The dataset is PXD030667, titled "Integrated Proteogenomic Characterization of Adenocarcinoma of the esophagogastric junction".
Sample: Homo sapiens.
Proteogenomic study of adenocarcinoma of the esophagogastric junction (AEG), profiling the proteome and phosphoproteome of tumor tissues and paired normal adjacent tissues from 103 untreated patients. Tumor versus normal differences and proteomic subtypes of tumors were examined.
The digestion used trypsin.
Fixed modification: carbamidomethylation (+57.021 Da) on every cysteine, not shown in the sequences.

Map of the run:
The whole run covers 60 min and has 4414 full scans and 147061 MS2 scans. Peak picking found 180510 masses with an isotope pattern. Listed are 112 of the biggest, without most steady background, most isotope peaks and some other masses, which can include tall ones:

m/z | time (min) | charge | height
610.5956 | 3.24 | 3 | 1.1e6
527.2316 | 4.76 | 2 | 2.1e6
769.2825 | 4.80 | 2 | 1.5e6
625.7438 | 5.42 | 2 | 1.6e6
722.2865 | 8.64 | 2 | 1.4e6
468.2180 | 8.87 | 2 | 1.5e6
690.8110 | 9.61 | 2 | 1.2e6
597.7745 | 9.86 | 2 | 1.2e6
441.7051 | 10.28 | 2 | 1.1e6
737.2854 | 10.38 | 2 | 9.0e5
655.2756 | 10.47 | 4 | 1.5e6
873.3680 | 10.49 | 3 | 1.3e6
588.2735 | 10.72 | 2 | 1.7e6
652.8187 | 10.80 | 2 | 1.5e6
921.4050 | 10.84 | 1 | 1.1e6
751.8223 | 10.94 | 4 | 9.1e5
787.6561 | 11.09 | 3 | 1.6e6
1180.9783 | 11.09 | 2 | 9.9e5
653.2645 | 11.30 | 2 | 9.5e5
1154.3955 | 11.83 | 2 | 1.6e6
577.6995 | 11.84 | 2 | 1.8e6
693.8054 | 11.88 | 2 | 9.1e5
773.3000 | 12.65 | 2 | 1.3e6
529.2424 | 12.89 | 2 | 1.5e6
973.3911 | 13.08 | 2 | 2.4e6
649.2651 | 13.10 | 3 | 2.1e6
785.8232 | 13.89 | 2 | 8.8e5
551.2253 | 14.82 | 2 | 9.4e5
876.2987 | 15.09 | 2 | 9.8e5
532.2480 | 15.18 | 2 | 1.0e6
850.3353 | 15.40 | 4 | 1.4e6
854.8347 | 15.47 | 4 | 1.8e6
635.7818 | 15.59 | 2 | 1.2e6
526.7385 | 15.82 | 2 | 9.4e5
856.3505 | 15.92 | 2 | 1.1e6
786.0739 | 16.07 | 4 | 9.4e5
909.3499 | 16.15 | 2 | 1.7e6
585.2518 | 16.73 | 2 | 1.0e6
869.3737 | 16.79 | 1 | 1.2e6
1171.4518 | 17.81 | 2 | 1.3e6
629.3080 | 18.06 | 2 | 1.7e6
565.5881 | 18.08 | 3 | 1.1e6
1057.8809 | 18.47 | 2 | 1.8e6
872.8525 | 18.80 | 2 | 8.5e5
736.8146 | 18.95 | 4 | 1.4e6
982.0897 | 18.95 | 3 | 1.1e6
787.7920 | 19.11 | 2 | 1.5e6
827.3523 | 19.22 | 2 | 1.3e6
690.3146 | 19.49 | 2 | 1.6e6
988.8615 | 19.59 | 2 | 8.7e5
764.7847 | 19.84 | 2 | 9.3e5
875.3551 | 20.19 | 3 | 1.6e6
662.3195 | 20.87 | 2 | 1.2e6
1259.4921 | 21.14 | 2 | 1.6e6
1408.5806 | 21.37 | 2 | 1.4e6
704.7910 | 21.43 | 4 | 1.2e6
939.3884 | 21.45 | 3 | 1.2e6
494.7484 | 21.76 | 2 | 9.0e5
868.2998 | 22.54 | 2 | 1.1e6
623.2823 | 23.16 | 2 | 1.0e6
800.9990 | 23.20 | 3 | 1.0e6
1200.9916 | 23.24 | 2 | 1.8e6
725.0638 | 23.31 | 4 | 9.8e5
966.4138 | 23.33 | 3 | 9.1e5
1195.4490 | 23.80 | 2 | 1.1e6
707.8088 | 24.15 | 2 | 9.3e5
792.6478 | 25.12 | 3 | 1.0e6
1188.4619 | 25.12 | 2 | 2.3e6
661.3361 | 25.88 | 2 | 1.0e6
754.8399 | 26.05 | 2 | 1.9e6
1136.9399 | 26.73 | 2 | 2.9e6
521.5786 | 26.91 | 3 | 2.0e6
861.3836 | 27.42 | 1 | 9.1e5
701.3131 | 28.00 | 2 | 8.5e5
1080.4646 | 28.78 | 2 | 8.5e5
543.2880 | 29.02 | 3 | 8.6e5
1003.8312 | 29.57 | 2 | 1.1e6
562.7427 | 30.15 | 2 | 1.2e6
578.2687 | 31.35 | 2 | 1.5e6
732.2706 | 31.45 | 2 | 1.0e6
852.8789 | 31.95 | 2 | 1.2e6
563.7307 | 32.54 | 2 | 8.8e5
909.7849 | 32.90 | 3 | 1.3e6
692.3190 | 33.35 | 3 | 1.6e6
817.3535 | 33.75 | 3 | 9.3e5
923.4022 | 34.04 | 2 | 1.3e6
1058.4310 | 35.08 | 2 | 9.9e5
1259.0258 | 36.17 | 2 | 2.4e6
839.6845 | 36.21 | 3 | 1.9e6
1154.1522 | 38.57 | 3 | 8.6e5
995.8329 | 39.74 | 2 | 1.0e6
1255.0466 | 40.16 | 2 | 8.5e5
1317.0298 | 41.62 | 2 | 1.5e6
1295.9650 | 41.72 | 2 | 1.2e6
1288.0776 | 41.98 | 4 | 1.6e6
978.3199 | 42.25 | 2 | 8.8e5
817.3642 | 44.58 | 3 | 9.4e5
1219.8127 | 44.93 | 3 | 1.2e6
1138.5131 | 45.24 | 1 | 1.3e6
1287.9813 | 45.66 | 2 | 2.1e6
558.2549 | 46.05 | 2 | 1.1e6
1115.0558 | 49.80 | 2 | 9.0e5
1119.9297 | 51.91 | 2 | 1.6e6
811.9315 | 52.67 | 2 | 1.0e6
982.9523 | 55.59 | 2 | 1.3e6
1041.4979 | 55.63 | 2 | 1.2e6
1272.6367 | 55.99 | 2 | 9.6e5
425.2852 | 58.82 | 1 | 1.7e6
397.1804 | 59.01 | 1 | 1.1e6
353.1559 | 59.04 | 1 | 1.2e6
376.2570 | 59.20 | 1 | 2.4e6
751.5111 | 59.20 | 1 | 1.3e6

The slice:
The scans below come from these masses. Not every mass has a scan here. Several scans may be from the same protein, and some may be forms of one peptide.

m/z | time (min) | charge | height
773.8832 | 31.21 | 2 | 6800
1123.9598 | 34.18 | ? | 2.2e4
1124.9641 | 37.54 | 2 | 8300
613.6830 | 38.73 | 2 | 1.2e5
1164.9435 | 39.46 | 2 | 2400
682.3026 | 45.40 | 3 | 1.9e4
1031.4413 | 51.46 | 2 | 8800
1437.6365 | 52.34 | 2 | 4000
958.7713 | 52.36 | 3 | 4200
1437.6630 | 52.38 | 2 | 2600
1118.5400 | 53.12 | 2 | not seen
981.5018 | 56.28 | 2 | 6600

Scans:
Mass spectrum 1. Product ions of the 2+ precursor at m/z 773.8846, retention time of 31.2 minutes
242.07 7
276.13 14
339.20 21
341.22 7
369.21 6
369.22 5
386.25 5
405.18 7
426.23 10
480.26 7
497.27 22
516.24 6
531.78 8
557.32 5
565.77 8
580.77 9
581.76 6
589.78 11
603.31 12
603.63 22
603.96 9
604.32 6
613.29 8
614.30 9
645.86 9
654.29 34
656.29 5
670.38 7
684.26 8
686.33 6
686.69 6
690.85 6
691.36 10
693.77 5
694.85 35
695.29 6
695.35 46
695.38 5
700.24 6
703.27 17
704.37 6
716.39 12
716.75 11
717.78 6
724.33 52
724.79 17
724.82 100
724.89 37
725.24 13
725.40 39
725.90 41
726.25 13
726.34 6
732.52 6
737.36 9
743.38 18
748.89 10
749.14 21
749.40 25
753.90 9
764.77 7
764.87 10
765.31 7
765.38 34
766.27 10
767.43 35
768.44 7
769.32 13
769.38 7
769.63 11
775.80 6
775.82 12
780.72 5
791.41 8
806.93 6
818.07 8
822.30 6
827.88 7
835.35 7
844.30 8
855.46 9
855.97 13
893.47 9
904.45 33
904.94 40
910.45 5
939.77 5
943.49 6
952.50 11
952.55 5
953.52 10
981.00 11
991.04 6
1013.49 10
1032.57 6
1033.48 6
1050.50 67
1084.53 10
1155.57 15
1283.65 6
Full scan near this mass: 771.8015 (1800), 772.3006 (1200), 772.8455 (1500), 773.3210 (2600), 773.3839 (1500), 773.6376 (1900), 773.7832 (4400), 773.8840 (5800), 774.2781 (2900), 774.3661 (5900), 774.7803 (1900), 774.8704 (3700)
Assignment: ASPIQPALDPS[Phospho]RSK
Reliability: possible
Runners-up: ASPIQPALDPSRS[Phospho]K (possible)
Protein: Sphingosine 1-phosphate receptor 3 (S1PR3, Q99500)
Fragment ions (top candidate):
y5+	654.29
y6+ +D	769.32
y9+ +PAL	1050.50
y10++ +Q	589.78
y12++ +PI	694.85
b5+	497.27
b9+	893.47
y8-H3PO4+	855.46
y10-H2O++	580.77
y12-H3PO4++	645.86
y12-NH3++	686.33
p-H3PO4++	724.89
p-H2O++	764.87
p-NH3++	765.38
int. PIQ	339.20
int. SPIQ	426.23
y12++ isotope	695.35
p-H3PO4++ isotope	725.40
p-H3PO4++ 2nd isotope	725.90

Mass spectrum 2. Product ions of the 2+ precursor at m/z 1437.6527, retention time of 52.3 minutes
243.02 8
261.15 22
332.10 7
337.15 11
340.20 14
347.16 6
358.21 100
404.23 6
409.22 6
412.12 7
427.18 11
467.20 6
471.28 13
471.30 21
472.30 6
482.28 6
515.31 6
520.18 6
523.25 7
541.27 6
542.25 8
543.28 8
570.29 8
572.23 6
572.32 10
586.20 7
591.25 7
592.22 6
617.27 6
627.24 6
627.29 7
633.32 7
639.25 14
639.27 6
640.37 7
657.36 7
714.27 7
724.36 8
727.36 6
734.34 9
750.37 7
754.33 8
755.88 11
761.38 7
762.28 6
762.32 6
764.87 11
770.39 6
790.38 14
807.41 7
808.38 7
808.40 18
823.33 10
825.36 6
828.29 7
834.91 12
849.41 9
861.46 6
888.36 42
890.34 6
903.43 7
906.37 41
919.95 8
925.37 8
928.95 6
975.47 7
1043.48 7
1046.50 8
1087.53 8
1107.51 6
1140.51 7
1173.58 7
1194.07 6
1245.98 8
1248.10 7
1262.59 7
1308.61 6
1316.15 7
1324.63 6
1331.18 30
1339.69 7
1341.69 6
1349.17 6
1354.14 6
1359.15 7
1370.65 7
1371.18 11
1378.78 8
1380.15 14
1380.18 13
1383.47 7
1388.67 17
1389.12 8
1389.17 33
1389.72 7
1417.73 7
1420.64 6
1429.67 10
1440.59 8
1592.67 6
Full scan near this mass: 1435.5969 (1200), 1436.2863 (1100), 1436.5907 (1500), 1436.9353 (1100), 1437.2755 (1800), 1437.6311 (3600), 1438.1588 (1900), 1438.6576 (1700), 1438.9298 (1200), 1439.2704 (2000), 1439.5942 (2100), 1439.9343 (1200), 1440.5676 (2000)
Assignment: EVS[Phospho]SRPST[Phospho]PGLSVVSGISATSEDIPNK
Reliability: unlikely
Runners-up: EVSS[Phospho]RPST[Phospho]PGLSVVSGISATSEDIPNK (unlikely); EVS[Phospho]SRPSTPGLS[Phospho]VVSGISATSEDIPNK (unlikely); EVSS[Phospho]RPSTPGLS[Phospho]VVSGISATSEDIPNK (unlikely)
Protein: GTPase-activating protein and VPS9 domain-containing protein 1 (GAPVD1, Q14C86), if the peptide is right
Fragment ions (top candidate):
y2+ +NK	261.15
y3+ +P	358.21
y4+ +I	471.28
y8+	903.43
y14+	1417.73
b5+	639.25
b7+ +PS	823.33
y3-H2O+	340.20
y10-H2O+	1043.48
y15-NH3++	750.37
b5-H3PO4+	541.27
b8-H3PO4+	906.37
b13-NH3+	1440.59
p-H3PO4++	1388.67
int. SATS	347.16
int. PST[Phospho]PG	520.18
p-H3PO4++ isotope	1389.17

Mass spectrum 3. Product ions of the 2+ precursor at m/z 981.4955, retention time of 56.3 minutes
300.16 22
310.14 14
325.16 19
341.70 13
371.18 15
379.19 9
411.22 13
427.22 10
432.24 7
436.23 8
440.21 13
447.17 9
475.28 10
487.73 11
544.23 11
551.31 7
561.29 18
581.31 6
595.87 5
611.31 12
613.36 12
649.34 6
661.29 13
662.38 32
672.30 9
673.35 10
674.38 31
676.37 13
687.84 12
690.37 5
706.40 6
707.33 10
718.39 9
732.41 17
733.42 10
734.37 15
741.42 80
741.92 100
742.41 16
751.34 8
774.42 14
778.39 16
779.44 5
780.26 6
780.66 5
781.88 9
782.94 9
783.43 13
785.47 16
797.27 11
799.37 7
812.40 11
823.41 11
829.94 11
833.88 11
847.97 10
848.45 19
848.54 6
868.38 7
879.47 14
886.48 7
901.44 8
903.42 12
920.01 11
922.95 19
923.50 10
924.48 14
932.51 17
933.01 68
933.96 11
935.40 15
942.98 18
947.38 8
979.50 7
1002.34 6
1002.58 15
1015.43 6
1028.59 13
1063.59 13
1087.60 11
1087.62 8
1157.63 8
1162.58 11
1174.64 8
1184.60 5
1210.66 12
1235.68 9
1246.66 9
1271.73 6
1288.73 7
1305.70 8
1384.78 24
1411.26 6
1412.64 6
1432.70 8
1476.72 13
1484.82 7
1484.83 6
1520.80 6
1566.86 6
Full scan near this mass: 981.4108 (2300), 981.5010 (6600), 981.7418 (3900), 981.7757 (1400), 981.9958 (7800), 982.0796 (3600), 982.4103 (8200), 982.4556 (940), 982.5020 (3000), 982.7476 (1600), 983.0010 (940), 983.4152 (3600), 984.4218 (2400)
Assignment: AVET[Phospho]PPLSSVNLLEGLSR
Reliability: probable
Protein: GTPase-activating protein and VPS9 domain-containing protein 1 (GAPVD1, Q14C86)
Fragment ions:
y5+	561.29
y6+ +L	674.38
y10+	1087.60
y11+ +S	1174.64
y13+ +PL	1384.78
y14++ +P	741.42
b3+ +AVE	300.16
y11-NH3+	1157.63
y14-H2O++	732.41
y15-H3PO4++	782.94
y15-NH3++	823.41
p-H3PO4++	932.51
y14++ isotope	741.92
y15-H3PO4++ isotope	783.43

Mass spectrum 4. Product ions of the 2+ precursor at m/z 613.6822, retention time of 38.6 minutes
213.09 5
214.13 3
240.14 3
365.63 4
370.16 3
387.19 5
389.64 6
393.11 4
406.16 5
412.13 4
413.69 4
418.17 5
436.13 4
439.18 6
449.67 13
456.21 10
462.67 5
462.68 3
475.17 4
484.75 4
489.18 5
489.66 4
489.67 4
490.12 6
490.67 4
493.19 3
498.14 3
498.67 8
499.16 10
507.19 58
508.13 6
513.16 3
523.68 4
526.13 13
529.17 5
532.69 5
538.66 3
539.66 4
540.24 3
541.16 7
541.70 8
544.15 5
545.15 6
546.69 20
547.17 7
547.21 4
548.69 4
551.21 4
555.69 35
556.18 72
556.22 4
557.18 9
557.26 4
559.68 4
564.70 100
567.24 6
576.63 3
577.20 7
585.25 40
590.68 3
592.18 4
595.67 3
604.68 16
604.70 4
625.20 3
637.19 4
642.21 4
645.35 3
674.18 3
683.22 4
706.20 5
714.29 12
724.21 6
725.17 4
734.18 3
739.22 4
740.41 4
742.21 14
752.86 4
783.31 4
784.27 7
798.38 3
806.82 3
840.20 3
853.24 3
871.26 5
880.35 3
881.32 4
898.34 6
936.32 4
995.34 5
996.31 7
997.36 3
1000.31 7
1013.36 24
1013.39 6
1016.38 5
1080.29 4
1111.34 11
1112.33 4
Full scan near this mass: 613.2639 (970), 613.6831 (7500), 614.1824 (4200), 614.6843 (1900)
Assignment: DS[Phospho]DDEKS[Phospho]DR
Reliability: possible
Runners-up: DDS[Phospho]DEKS[Phospho]DR (unlikely)
Protein: GTPase-activating protein and VPS9 domain-containing protein 1 (GAPVD1, Q14C86), if the peptide is right
Fragment ions (top candidate):
y4+	585.25
y5+ +E	714.29
y8+ +S[Phospho]DD	1111.34
y4-H2O+	567.24
y8-H3PO4+	1013.36
y8-H3PO4++	507.19
y8-H2O++	547.17
b5-H3PO4+	544.15
p-H3PO4++	564.70
p-H2O++	604.68

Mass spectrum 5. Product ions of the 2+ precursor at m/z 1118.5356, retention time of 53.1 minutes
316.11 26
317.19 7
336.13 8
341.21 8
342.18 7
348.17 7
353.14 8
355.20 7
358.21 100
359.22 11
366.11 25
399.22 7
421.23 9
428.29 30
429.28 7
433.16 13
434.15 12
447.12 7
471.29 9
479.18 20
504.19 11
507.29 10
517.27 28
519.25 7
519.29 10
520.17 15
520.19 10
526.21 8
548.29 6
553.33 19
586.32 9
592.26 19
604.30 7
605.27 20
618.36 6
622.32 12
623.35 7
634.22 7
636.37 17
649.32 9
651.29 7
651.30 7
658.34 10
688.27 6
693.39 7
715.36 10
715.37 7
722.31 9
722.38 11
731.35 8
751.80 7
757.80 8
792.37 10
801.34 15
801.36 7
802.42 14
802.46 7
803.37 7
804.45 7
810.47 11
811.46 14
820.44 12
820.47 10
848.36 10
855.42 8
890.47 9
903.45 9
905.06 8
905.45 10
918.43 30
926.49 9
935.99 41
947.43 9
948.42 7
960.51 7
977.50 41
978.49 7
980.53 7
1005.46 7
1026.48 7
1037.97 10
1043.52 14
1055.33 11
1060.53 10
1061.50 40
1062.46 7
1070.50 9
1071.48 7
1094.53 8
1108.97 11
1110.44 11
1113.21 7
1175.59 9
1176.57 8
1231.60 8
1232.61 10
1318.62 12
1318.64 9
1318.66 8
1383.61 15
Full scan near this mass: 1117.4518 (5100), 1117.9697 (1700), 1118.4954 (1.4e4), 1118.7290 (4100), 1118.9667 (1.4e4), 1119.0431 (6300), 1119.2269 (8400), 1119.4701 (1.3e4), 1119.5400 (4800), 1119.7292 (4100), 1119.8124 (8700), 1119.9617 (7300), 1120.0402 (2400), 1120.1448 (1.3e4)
Assignment: PST[Phospho]PGLSVVSGISATSEDIPNK
Reliability: likely
Runners-up: PS[Phospho]TPGLSVVSGISATSEDIPNK (unlikely)
Protein: GTPase-activating protein and VPS9 domain-containing protein 1 (GAPVD1, Q14C86)
Fragment ions (top candidate):
y3+ +PNK	358.21
y4+ +I	471.29
y5+ +D	586.32
y6+ +E	715.36
y8+ +TS	903.45
y10+ +SA	1061.50
y12+ +GI	1231.60
y13+ +S	1318.64
y16++ +SVV	802.42
y19++ +PGL	935.99
y20++ +T[Phospho]	1026.48
b3+ +PST[Phospho]	366.11
b5+ +PG	520.17
b9+	918.43
b10+ +S	1005.46
b12+ +GI	1175.59
y10-H2O+	1043.52
y20-H3PO4++	977.50
b7-H3PO4+	622.32
b8-H2O+	801.36
b9-H3PO4+	820.47
int. TSED	433.16
int. PGLSVV	553.33

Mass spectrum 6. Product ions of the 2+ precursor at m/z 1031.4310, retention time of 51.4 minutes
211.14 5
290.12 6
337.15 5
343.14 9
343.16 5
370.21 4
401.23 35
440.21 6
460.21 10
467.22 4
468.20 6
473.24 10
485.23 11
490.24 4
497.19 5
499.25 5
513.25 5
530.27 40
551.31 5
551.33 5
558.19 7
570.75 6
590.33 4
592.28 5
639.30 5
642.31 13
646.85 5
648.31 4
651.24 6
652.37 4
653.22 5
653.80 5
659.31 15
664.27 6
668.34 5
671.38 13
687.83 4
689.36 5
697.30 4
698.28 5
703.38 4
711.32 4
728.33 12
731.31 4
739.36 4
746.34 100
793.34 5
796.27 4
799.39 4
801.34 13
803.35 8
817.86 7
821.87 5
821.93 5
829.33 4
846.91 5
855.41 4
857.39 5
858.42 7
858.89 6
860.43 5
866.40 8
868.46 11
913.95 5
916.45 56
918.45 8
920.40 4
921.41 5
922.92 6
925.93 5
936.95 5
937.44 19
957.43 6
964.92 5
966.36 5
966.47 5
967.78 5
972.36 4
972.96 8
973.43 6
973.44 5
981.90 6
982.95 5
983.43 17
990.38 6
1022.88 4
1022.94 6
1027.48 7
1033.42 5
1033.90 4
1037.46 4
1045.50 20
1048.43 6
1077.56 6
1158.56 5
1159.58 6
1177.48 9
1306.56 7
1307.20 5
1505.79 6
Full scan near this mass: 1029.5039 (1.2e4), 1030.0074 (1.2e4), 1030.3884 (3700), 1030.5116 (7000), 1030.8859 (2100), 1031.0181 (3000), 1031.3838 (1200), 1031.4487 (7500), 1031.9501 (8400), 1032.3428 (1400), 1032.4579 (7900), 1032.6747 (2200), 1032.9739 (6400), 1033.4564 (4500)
Assignment: FSLCS[Phospho]DNLEGISEGPSNR
Reliability: likely
Runners-up: FS[Phospho]LCSDNLEGISEGPSNR (unlikely)
Protein: GTPase-activating protein and VPS9 domain-containing protein 1 (GAPVD1, Q14C86)
Fragment ions (top candidate):
y4+	473.24
y5+ +G	530.27
y6+ +E	659.31
y7+ +S	746.34
y9+ +GI	916.45
y10+ +E	1045.50
y11+ +L	1158.56
y7-H2O+	728.33
y10-H2O+	1027.48
b9-H3PO4+	1048.43
p-NH3++	1022.94
int. DNL	343.16

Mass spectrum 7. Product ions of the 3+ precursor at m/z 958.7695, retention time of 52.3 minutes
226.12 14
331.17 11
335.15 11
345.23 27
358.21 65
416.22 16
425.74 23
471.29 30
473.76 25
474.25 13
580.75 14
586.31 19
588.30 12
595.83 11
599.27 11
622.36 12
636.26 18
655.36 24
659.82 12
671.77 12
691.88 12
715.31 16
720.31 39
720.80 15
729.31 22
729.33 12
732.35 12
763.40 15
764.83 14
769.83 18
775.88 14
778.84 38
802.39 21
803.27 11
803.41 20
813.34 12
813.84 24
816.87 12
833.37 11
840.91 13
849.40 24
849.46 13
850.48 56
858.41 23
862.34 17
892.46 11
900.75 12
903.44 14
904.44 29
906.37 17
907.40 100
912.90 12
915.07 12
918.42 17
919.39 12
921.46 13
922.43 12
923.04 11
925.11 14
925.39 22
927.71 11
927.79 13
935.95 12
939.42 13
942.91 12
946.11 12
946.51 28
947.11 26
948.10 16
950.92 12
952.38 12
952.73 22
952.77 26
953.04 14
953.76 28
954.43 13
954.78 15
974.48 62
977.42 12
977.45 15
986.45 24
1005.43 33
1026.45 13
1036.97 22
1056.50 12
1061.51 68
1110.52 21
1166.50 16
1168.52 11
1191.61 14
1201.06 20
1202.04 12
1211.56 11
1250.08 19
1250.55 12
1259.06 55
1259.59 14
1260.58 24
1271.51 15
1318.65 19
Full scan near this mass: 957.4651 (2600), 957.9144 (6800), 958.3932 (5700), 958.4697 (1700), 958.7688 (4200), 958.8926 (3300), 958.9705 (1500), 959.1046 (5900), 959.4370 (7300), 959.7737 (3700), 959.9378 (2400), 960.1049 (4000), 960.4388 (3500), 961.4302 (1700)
Assignment: EVSSRPS[Phospho]T[Phospho]PGLSVVSGISATSEDIPNK
Reliability: unlikely
Runners-up: EVSS[Phospho]RPST[Phospho]PGLSVVSGISATSEDIPNK (unlikely); EVS[Phospho]SRPST[Phospho]PGLSVVSGISATSEDIPNK (unlikely); EVSS[Phospho]RPS[Phospho]TPGLSVVSGISATSEDIPNK (unlikely)
Protein: GTPase-activating protein and VPS9 domain-containing protein 1 (GAPVD1, Q14C86), if the peptide is right
Fragment ions (top candidate):
y3+ +PNK	358.21
y4+ +I	471.29
y5+ +D	586.31
y7+ +SE	802.39
y8+ +T	903.44
y9+ +A	974.48
y10+ +S	1061.51
y13+ +SGI	1318.65
y13++	659.82
b11+	1271.51
b11++	636.26
b13++ +SV	729.31
b14++ +V	778.84
b17++ +SGI	907.40
b18++ +S	950.92
b19++ +A	986.45
b20++ +T	1036.97
b24++	1259.06
b8-H3PO4+	906.37
b13-H2O++	720.31
b13-NH3++	720.80
b14-H2O++	769.83
b15-H2O++	813.34
b15-NH3++	813.84
b17-H3PO4++	858.41
b19-H2O++	977.45
b24-NH3++	1250.55
p-H2O+++	952.77

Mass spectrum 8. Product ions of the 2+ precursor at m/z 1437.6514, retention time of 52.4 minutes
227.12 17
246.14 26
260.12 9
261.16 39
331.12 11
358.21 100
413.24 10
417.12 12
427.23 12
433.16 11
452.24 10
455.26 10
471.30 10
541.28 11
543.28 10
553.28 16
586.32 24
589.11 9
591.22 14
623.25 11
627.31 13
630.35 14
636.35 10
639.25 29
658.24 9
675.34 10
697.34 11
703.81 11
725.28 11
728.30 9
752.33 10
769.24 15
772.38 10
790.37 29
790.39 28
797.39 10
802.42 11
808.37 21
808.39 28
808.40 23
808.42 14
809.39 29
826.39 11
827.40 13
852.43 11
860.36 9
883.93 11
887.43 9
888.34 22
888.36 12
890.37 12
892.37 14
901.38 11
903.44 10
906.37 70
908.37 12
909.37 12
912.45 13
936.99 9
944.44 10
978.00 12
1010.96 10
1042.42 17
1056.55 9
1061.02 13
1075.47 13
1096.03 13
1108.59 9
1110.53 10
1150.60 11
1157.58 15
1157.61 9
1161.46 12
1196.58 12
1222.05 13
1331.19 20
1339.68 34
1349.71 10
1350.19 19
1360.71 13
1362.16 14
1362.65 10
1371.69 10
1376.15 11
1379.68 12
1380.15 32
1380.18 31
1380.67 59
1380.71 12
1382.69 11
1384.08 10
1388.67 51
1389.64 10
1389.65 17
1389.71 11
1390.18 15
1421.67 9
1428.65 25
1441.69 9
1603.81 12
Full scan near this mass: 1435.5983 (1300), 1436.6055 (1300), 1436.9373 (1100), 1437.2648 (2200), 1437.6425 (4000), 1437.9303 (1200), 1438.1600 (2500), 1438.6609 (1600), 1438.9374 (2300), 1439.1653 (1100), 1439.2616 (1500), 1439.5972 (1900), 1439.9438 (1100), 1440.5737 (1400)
Assignment: EVS[Phospho]SRPST[Phospho]PGLSVVSGISATSEDIPNK
Reliability: unlikely
Runners-up: EVSS[Phospho]RPST[Phospho]PGLSVVSGISATSEDIPNK (unlikely); EVSS[Phospho]RPS[Phospho]TPGLSVVSGISATSEDIPNK (unlikely); EVS[Phospho]SRPSTPGLS[Phospho]VVSGISATSEDIPNK (unlikely)
Protein: GTPase-activating protein and VPS9 domain-containing protein 1 (GAPVD1, Q14C86), if the peptide is right
Fragment ions (top candidate):
y2+ +NK	261.16
y3+ +P	358.21
y4+ +I	471.30
y5+ +D	586.32
y8+ +TSE	903.44
y16+	1603.81
y16++	802.42
y23++	1196.58
b5+	639.25
y6-H2O+	697.34
y11-NH3+	1157.58
y21-H2O++	1061.02
b5-H3PO4+	541.28
b8-H3PO4+	906.37
b22-H3PO4++	1096.03
p-H3PO4++	1388.67
p-H2O++	1428.65
int. SAT	260.12

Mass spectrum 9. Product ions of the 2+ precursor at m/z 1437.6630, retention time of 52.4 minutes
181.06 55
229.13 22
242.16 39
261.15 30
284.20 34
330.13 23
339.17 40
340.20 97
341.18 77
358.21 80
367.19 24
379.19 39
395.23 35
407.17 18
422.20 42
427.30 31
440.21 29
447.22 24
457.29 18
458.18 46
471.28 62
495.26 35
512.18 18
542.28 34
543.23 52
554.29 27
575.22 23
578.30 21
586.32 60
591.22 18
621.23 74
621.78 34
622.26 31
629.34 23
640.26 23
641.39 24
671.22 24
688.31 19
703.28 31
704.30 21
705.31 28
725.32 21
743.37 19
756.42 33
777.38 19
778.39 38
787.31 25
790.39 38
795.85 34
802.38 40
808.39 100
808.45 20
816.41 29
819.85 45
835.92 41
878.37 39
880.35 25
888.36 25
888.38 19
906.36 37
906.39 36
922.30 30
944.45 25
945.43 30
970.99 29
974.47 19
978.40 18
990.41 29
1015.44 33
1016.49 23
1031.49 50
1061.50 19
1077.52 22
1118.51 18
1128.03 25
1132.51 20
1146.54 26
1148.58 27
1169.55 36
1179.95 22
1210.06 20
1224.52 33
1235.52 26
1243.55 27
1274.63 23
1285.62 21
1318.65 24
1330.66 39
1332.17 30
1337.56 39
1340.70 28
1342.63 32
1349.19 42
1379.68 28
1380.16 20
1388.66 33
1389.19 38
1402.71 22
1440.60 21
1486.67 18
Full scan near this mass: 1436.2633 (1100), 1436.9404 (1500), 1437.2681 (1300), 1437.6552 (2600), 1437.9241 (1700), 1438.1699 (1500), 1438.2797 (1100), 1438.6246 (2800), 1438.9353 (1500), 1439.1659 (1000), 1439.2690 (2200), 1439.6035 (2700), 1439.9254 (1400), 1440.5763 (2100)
Assignment: EVSSRPST[Phospho]PGLS[Phospho]VVSGISATSEDIPNK
Reliability: unlikely
Runners-up: EVS[Phospho]SRPSTPGLS[Phospho]VVSGISATSEDIPNK (unlikely); EVSS[Phospho]RPSTPGLS[Phospho]VVSGISATSEDIPNK (unlikely); EVSSRPS[Phospho]TPGLS[Phospho]VVSGISATSEDIPNK (unlikely)
Protein: GTPase-activating protein and VPS9 domain-containing protein 1 (GAPVD1, Q14C86), if the peptide is right
Fragment ions (top candidate):
y2+ +NK	261.15
y3+ +P	358.21
y4+ +I	471.28
y5+ +D	586.32
y7+ +SE	802.38
y9+ +AT	974.47
y10+ +S	1061.50
y13+ +SGI	1318.65
b7+	743.37
y3-H2O+	340.20
y3-NH3+	341.18
y25-H3PO4++	1274.63
b8-H2O+	906.36
b13-NH3+	1440.60
b21-H3PO4++	1031.49
b24-H3PO4++	1210.06
p-H3PO4++	1388.66

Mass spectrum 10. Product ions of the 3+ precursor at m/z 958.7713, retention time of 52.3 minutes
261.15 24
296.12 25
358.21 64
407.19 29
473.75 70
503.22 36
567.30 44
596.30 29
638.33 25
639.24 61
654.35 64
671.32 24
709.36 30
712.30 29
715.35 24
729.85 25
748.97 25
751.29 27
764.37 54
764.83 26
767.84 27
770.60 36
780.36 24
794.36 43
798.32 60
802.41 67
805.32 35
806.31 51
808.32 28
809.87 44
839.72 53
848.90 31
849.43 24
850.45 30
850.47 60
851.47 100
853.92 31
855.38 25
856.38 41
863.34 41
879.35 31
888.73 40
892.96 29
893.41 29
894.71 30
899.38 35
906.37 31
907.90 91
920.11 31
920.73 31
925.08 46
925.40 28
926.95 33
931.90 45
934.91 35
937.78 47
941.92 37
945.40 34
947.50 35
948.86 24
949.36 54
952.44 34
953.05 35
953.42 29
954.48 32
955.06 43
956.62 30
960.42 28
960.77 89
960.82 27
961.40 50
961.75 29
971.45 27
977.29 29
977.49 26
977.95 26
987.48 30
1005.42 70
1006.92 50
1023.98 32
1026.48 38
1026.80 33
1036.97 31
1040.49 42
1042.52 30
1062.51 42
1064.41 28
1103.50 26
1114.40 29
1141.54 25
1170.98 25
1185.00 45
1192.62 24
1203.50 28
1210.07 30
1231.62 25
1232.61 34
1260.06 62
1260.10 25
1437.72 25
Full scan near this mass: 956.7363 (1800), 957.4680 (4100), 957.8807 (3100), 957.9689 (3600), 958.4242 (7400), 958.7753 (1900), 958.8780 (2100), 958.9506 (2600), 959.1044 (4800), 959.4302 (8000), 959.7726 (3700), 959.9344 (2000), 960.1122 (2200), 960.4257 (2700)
Assignment: EVS[Phospho]SRPS[Phospho]TPGLSVVSGISATSEDIPNK
Reliability: unlikely
Runners-up: EVSS[Phospho]RPS[Phospho]TPGLSVVSGISATSEDIPNK (unlikely); EVS[Phospho]SRPST[Phospho]PGLSVVSGISATSEDIPNK (unlikely); EVSS[Phospho]RPST[Phospho]PGLSVVSGISATSEDIPNK (unlikely)
Protein: GTPase-activating protein and VPS9 domain-containing protein 1 (GAPVD1, Q14C86), if the peptide is right
Fragment ions (top candidate):
y2+ +NK	261.15
y3+ +P	358.21
y7+	802.41
y12+	1231.62
y14++ +VS	709.36
b5+	639.24
b20++	1036.97
y17-NH3++	850.45
y20-H2O++	977.49
b6-H3PO4+	638.33
b7-H3PO4+	805.32
b8-H3PO4+	906.37
b14-H3PO4++	729.85
b18-H2O++	941.92
b19-NH3++	977.95
b24-H3PO4++	1210.07

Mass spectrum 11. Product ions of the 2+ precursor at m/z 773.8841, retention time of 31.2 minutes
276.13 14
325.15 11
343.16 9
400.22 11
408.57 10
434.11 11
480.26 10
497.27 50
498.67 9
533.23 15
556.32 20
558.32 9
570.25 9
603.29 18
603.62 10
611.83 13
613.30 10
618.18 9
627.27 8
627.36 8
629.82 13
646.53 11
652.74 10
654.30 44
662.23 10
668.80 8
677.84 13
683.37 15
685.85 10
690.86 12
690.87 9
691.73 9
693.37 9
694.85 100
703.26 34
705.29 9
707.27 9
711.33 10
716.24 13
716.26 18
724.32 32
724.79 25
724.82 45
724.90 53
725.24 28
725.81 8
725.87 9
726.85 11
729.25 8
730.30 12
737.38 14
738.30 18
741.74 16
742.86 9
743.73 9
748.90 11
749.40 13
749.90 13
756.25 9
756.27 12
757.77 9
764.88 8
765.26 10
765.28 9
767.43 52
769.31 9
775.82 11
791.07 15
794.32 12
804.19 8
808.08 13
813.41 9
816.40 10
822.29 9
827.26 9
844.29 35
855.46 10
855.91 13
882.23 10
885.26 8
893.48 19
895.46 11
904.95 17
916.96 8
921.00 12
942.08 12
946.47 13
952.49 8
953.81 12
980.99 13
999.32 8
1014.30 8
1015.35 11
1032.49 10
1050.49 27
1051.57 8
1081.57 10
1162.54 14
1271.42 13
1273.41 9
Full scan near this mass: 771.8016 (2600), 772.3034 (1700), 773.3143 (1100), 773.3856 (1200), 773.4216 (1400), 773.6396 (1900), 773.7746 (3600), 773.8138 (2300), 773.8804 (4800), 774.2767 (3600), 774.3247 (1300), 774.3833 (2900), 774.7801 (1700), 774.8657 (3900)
Assignment: ASPIQPALDPSRS[Phospho]K
Reliability: possible
Runners-up: ASPIQPALDPS[Phospho]RSK (possible)
Protein: Sphingosine 1-phosphate receptor 3 (S1PR3, Q99500)
Fragment ions (top candidate):
y5+	654.30
y6+ +D	769.31
y9+ +PAL	1050.49
y12++ +PIQ	694.85
b5+	497.27
b9+	893.48
y5-H3PO4+	556.32
y8-H3PO4+	855.46
y9-H2O+	1032.49
y12-H2O++	685.85
p-H3PO4++	724.90
p-H2O++	764.88

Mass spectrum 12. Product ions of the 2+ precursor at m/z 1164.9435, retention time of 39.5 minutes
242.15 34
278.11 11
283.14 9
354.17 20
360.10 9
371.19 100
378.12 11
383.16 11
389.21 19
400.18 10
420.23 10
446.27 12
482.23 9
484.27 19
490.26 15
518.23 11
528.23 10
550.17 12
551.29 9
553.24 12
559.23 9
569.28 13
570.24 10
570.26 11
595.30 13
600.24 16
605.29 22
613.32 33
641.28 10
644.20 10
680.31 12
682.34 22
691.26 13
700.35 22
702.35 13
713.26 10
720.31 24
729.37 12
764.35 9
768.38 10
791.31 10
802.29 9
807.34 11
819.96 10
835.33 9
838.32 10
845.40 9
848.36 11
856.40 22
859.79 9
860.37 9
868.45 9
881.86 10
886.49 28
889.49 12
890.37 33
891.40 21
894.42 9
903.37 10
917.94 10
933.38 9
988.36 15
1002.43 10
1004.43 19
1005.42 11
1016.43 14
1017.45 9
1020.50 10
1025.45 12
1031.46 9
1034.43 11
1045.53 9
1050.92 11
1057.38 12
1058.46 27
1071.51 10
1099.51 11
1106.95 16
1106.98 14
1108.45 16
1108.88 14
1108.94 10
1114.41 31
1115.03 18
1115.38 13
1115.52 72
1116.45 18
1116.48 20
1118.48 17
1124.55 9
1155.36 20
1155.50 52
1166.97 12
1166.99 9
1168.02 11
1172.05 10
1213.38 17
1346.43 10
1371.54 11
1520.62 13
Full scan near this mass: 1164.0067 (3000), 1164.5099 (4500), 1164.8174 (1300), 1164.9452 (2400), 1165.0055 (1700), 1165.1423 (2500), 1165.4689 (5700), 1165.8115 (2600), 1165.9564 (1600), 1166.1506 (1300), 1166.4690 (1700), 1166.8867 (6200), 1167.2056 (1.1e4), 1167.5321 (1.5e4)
Assignment: LQELESCSGLGS[Phospho]T[Phospho]SDDTDVR
Reliability: likely
Runners-up: LQELESCSGLGS[Phospho]TS[Phospho]DDTDVR (unlikely)
Protein: GTPase-activating protein and VPS9 domain-containing protein 1 (GAPVD1, Q14C86)
Fragment ions (top candidate):
y3+ +DVR	389.21
y4+ +T	490.26
y5+ +D	605.29
y6+ +D	720.31
y7+ +S	807.34
y8+ +T[Phospho]	988.36
y9+ +S[Phospho]	1155.36
b2+ +LQ	242.15
b3+ +E	371.19
b4+ +L	484.27
b5+ +E	613.32
b6+ +S	700.35
b7+ +C	860.37
b9+ +SG	1004.43
y8-H3PO4+	890.37
y9-H3PO4+	1057.38
y10-H3PO4+	1114.41
y13-H3PO4+	1371.54
b3-NH3+	354.17
b5-H2O+	595.30
b6-H2O+	682.34
b10-H2O+	1099.51

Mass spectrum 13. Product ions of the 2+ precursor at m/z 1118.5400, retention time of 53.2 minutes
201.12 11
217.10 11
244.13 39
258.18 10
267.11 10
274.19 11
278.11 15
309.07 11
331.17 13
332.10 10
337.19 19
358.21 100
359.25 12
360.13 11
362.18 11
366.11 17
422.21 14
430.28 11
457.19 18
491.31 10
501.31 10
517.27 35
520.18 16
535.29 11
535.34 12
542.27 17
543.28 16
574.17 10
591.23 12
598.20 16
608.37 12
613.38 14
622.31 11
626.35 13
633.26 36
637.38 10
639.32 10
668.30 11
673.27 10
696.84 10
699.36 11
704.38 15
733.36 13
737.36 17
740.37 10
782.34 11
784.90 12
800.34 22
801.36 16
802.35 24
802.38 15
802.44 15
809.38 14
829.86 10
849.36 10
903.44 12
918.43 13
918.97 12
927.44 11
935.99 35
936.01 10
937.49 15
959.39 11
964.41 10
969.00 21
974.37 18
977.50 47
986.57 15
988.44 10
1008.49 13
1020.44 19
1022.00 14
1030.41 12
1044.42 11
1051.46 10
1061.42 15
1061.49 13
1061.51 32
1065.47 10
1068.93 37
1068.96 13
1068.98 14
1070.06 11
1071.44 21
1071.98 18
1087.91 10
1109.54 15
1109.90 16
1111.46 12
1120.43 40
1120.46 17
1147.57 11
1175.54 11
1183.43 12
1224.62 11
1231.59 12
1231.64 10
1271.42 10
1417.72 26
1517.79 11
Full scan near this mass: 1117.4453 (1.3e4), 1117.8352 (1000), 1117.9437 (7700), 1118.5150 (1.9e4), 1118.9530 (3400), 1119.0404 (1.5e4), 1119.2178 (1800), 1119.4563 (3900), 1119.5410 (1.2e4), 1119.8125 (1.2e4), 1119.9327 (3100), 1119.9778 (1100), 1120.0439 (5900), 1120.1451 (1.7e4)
Assignment: PST[Phospho]PGLSVVSGISATSEDIPNK
Reliability: possible
Runners-up: PS[Phospho]TPGLSVVSGISATSEDIPNK (unlikely)
Protein: GTPase-activating protein and VPS9 domain-containing protein 1 (GAPVD1, Q14C86), if the peptide is right
Fragment ions (top candidate):
y3+ +PNK	358.21
y7+	802.38
y8+ +T	903.44
y10+ +SA	1061.51
y12+ +GI	1231.64
y14+ +VS	1417.72
y19++	935.99
b3+ +PST[Phospho]	366.11
b5+ +PG	520.18
b6+ +L	633.26
b9+ +SVV	918.43
y2-NH3+	244.13
y20-H3PO4++	977.50
b5-H3PO4+	422.21
b6-H3PO4+	535.29
b8-H2O+	801.36
p-H2O++	1109.54

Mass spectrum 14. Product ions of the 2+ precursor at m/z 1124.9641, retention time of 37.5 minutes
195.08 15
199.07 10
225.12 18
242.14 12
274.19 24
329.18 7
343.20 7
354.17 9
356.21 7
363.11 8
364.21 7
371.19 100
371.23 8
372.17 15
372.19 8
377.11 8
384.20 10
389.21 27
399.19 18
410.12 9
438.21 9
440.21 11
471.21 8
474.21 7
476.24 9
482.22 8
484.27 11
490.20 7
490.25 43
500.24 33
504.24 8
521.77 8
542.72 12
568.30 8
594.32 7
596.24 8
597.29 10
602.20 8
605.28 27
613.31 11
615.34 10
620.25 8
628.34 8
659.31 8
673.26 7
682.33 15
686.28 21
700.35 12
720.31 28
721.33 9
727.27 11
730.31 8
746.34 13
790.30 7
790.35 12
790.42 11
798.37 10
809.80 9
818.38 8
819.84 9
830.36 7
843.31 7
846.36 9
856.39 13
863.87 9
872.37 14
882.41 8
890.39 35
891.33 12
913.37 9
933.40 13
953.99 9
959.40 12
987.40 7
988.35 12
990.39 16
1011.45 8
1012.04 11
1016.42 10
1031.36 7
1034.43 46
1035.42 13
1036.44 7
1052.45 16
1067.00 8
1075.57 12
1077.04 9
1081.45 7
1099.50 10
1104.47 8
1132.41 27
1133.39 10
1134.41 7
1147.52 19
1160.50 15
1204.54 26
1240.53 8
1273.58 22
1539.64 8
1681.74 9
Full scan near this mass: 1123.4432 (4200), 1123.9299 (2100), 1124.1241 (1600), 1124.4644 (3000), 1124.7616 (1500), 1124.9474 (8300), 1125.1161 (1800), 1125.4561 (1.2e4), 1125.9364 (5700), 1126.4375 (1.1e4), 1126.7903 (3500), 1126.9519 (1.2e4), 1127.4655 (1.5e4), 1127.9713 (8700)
Assignment: LQELESCSGLGSTS[Phospho]DDTDVR
Reliability: likely
Runners-up: LQELESCSGLGST[Phospho]SDDTDVR (unlikely); LQELESCSGLGS[Phospho]TSDDTDVR (unlikely)
Protein: GTPase-activating protein and VPS9 domain-containing protein 1 (GAPVD1, Q14C86)
Fragment ions (top candidate):
y2+ +VR	274.19
y3+ +D	389.21
y4+ +T	490.25
y5+ +D	605.28
y6+ +D	720.31
y8+ +TS[Phospho]	988.35
y10+ +GS	1132.41
b3+ +LQE	371.19
b4+ +L	484.27
b5+ +E	613.31
b6+ +S	700.35
y3-NH3+	372.19
y8-H3PO4+	890.39
y10-H3PO4+	1034.43
y11-H3PO4+	1147.52
y12-H3PO4+	1204.54
y13-H2O++	686.28
y15-H2O++	809.80
b2-NH3+	225.12
b3-NH3+	354.17
b6-H2O+	682.33
b9-NH3+	987.40
b10-H2O+	1099.50
a3+	343.20
int. ELE	372.17
int. LESC	490.20
int. QELE	500.24

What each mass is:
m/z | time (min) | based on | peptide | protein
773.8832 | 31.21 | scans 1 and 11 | ASPIQPALDPSRS[Phospho]K (site uncertain) | S1PR3
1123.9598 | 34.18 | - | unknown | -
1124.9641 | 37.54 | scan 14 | LQELESCSGLGSTS[Phospho]DDTDVR (site uncertain) | GAPVD1
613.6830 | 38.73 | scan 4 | DS[Phospho]DDEKS[Phospho]DR (uncertain) | GAPVD1, if the peptide is right
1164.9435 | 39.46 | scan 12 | LQELESCSGLGS[Phospho]T[Phospho]SDDTDVR (site uncertain) | GAPVD1
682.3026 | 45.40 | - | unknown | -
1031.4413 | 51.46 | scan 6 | FSLCS[Phospho]DNLEGISEGPSNR (site uncertain) | GAPVD1
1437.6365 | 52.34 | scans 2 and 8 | EVS[Phospho]SRPST[Phospho]PGLSVVSGISATSEDIPNK (only a guess) | GAPVD1, if the peptide is right
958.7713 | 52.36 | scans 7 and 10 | EVS[Phospho]SRPS[Phospho]TPGLSVVSGISATSEDIPNK (only a guess) | GAPVD1, if the peptide is right
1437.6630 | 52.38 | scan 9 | EVSSRPST[Phospho]PGLS[Phospho]VVSGISATSEDIPNK (only a guess) | GAPVD1, if the peptide is right
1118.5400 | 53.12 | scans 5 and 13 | PST[Phospho]PGLSVVSGISATSEDIPNK (site uncertain) | GAPVD1
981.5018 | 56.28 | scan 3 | AVET[Phospho]PPLSSVNLLEGLSR | GAPVD1

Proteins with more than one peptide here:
- Scans 3, 5, 6, 12 and 14: 4 peptides of GTPase-activating protein and VPS9 domain-containing protein 1 (GAPVD1, Q14C86). These scans cover residues 387-404, 565-582, 735-754 and 760-781 of its 1478 residues. Scans 2, 4, 7, 8, 9, 10 and 13 may belong here too.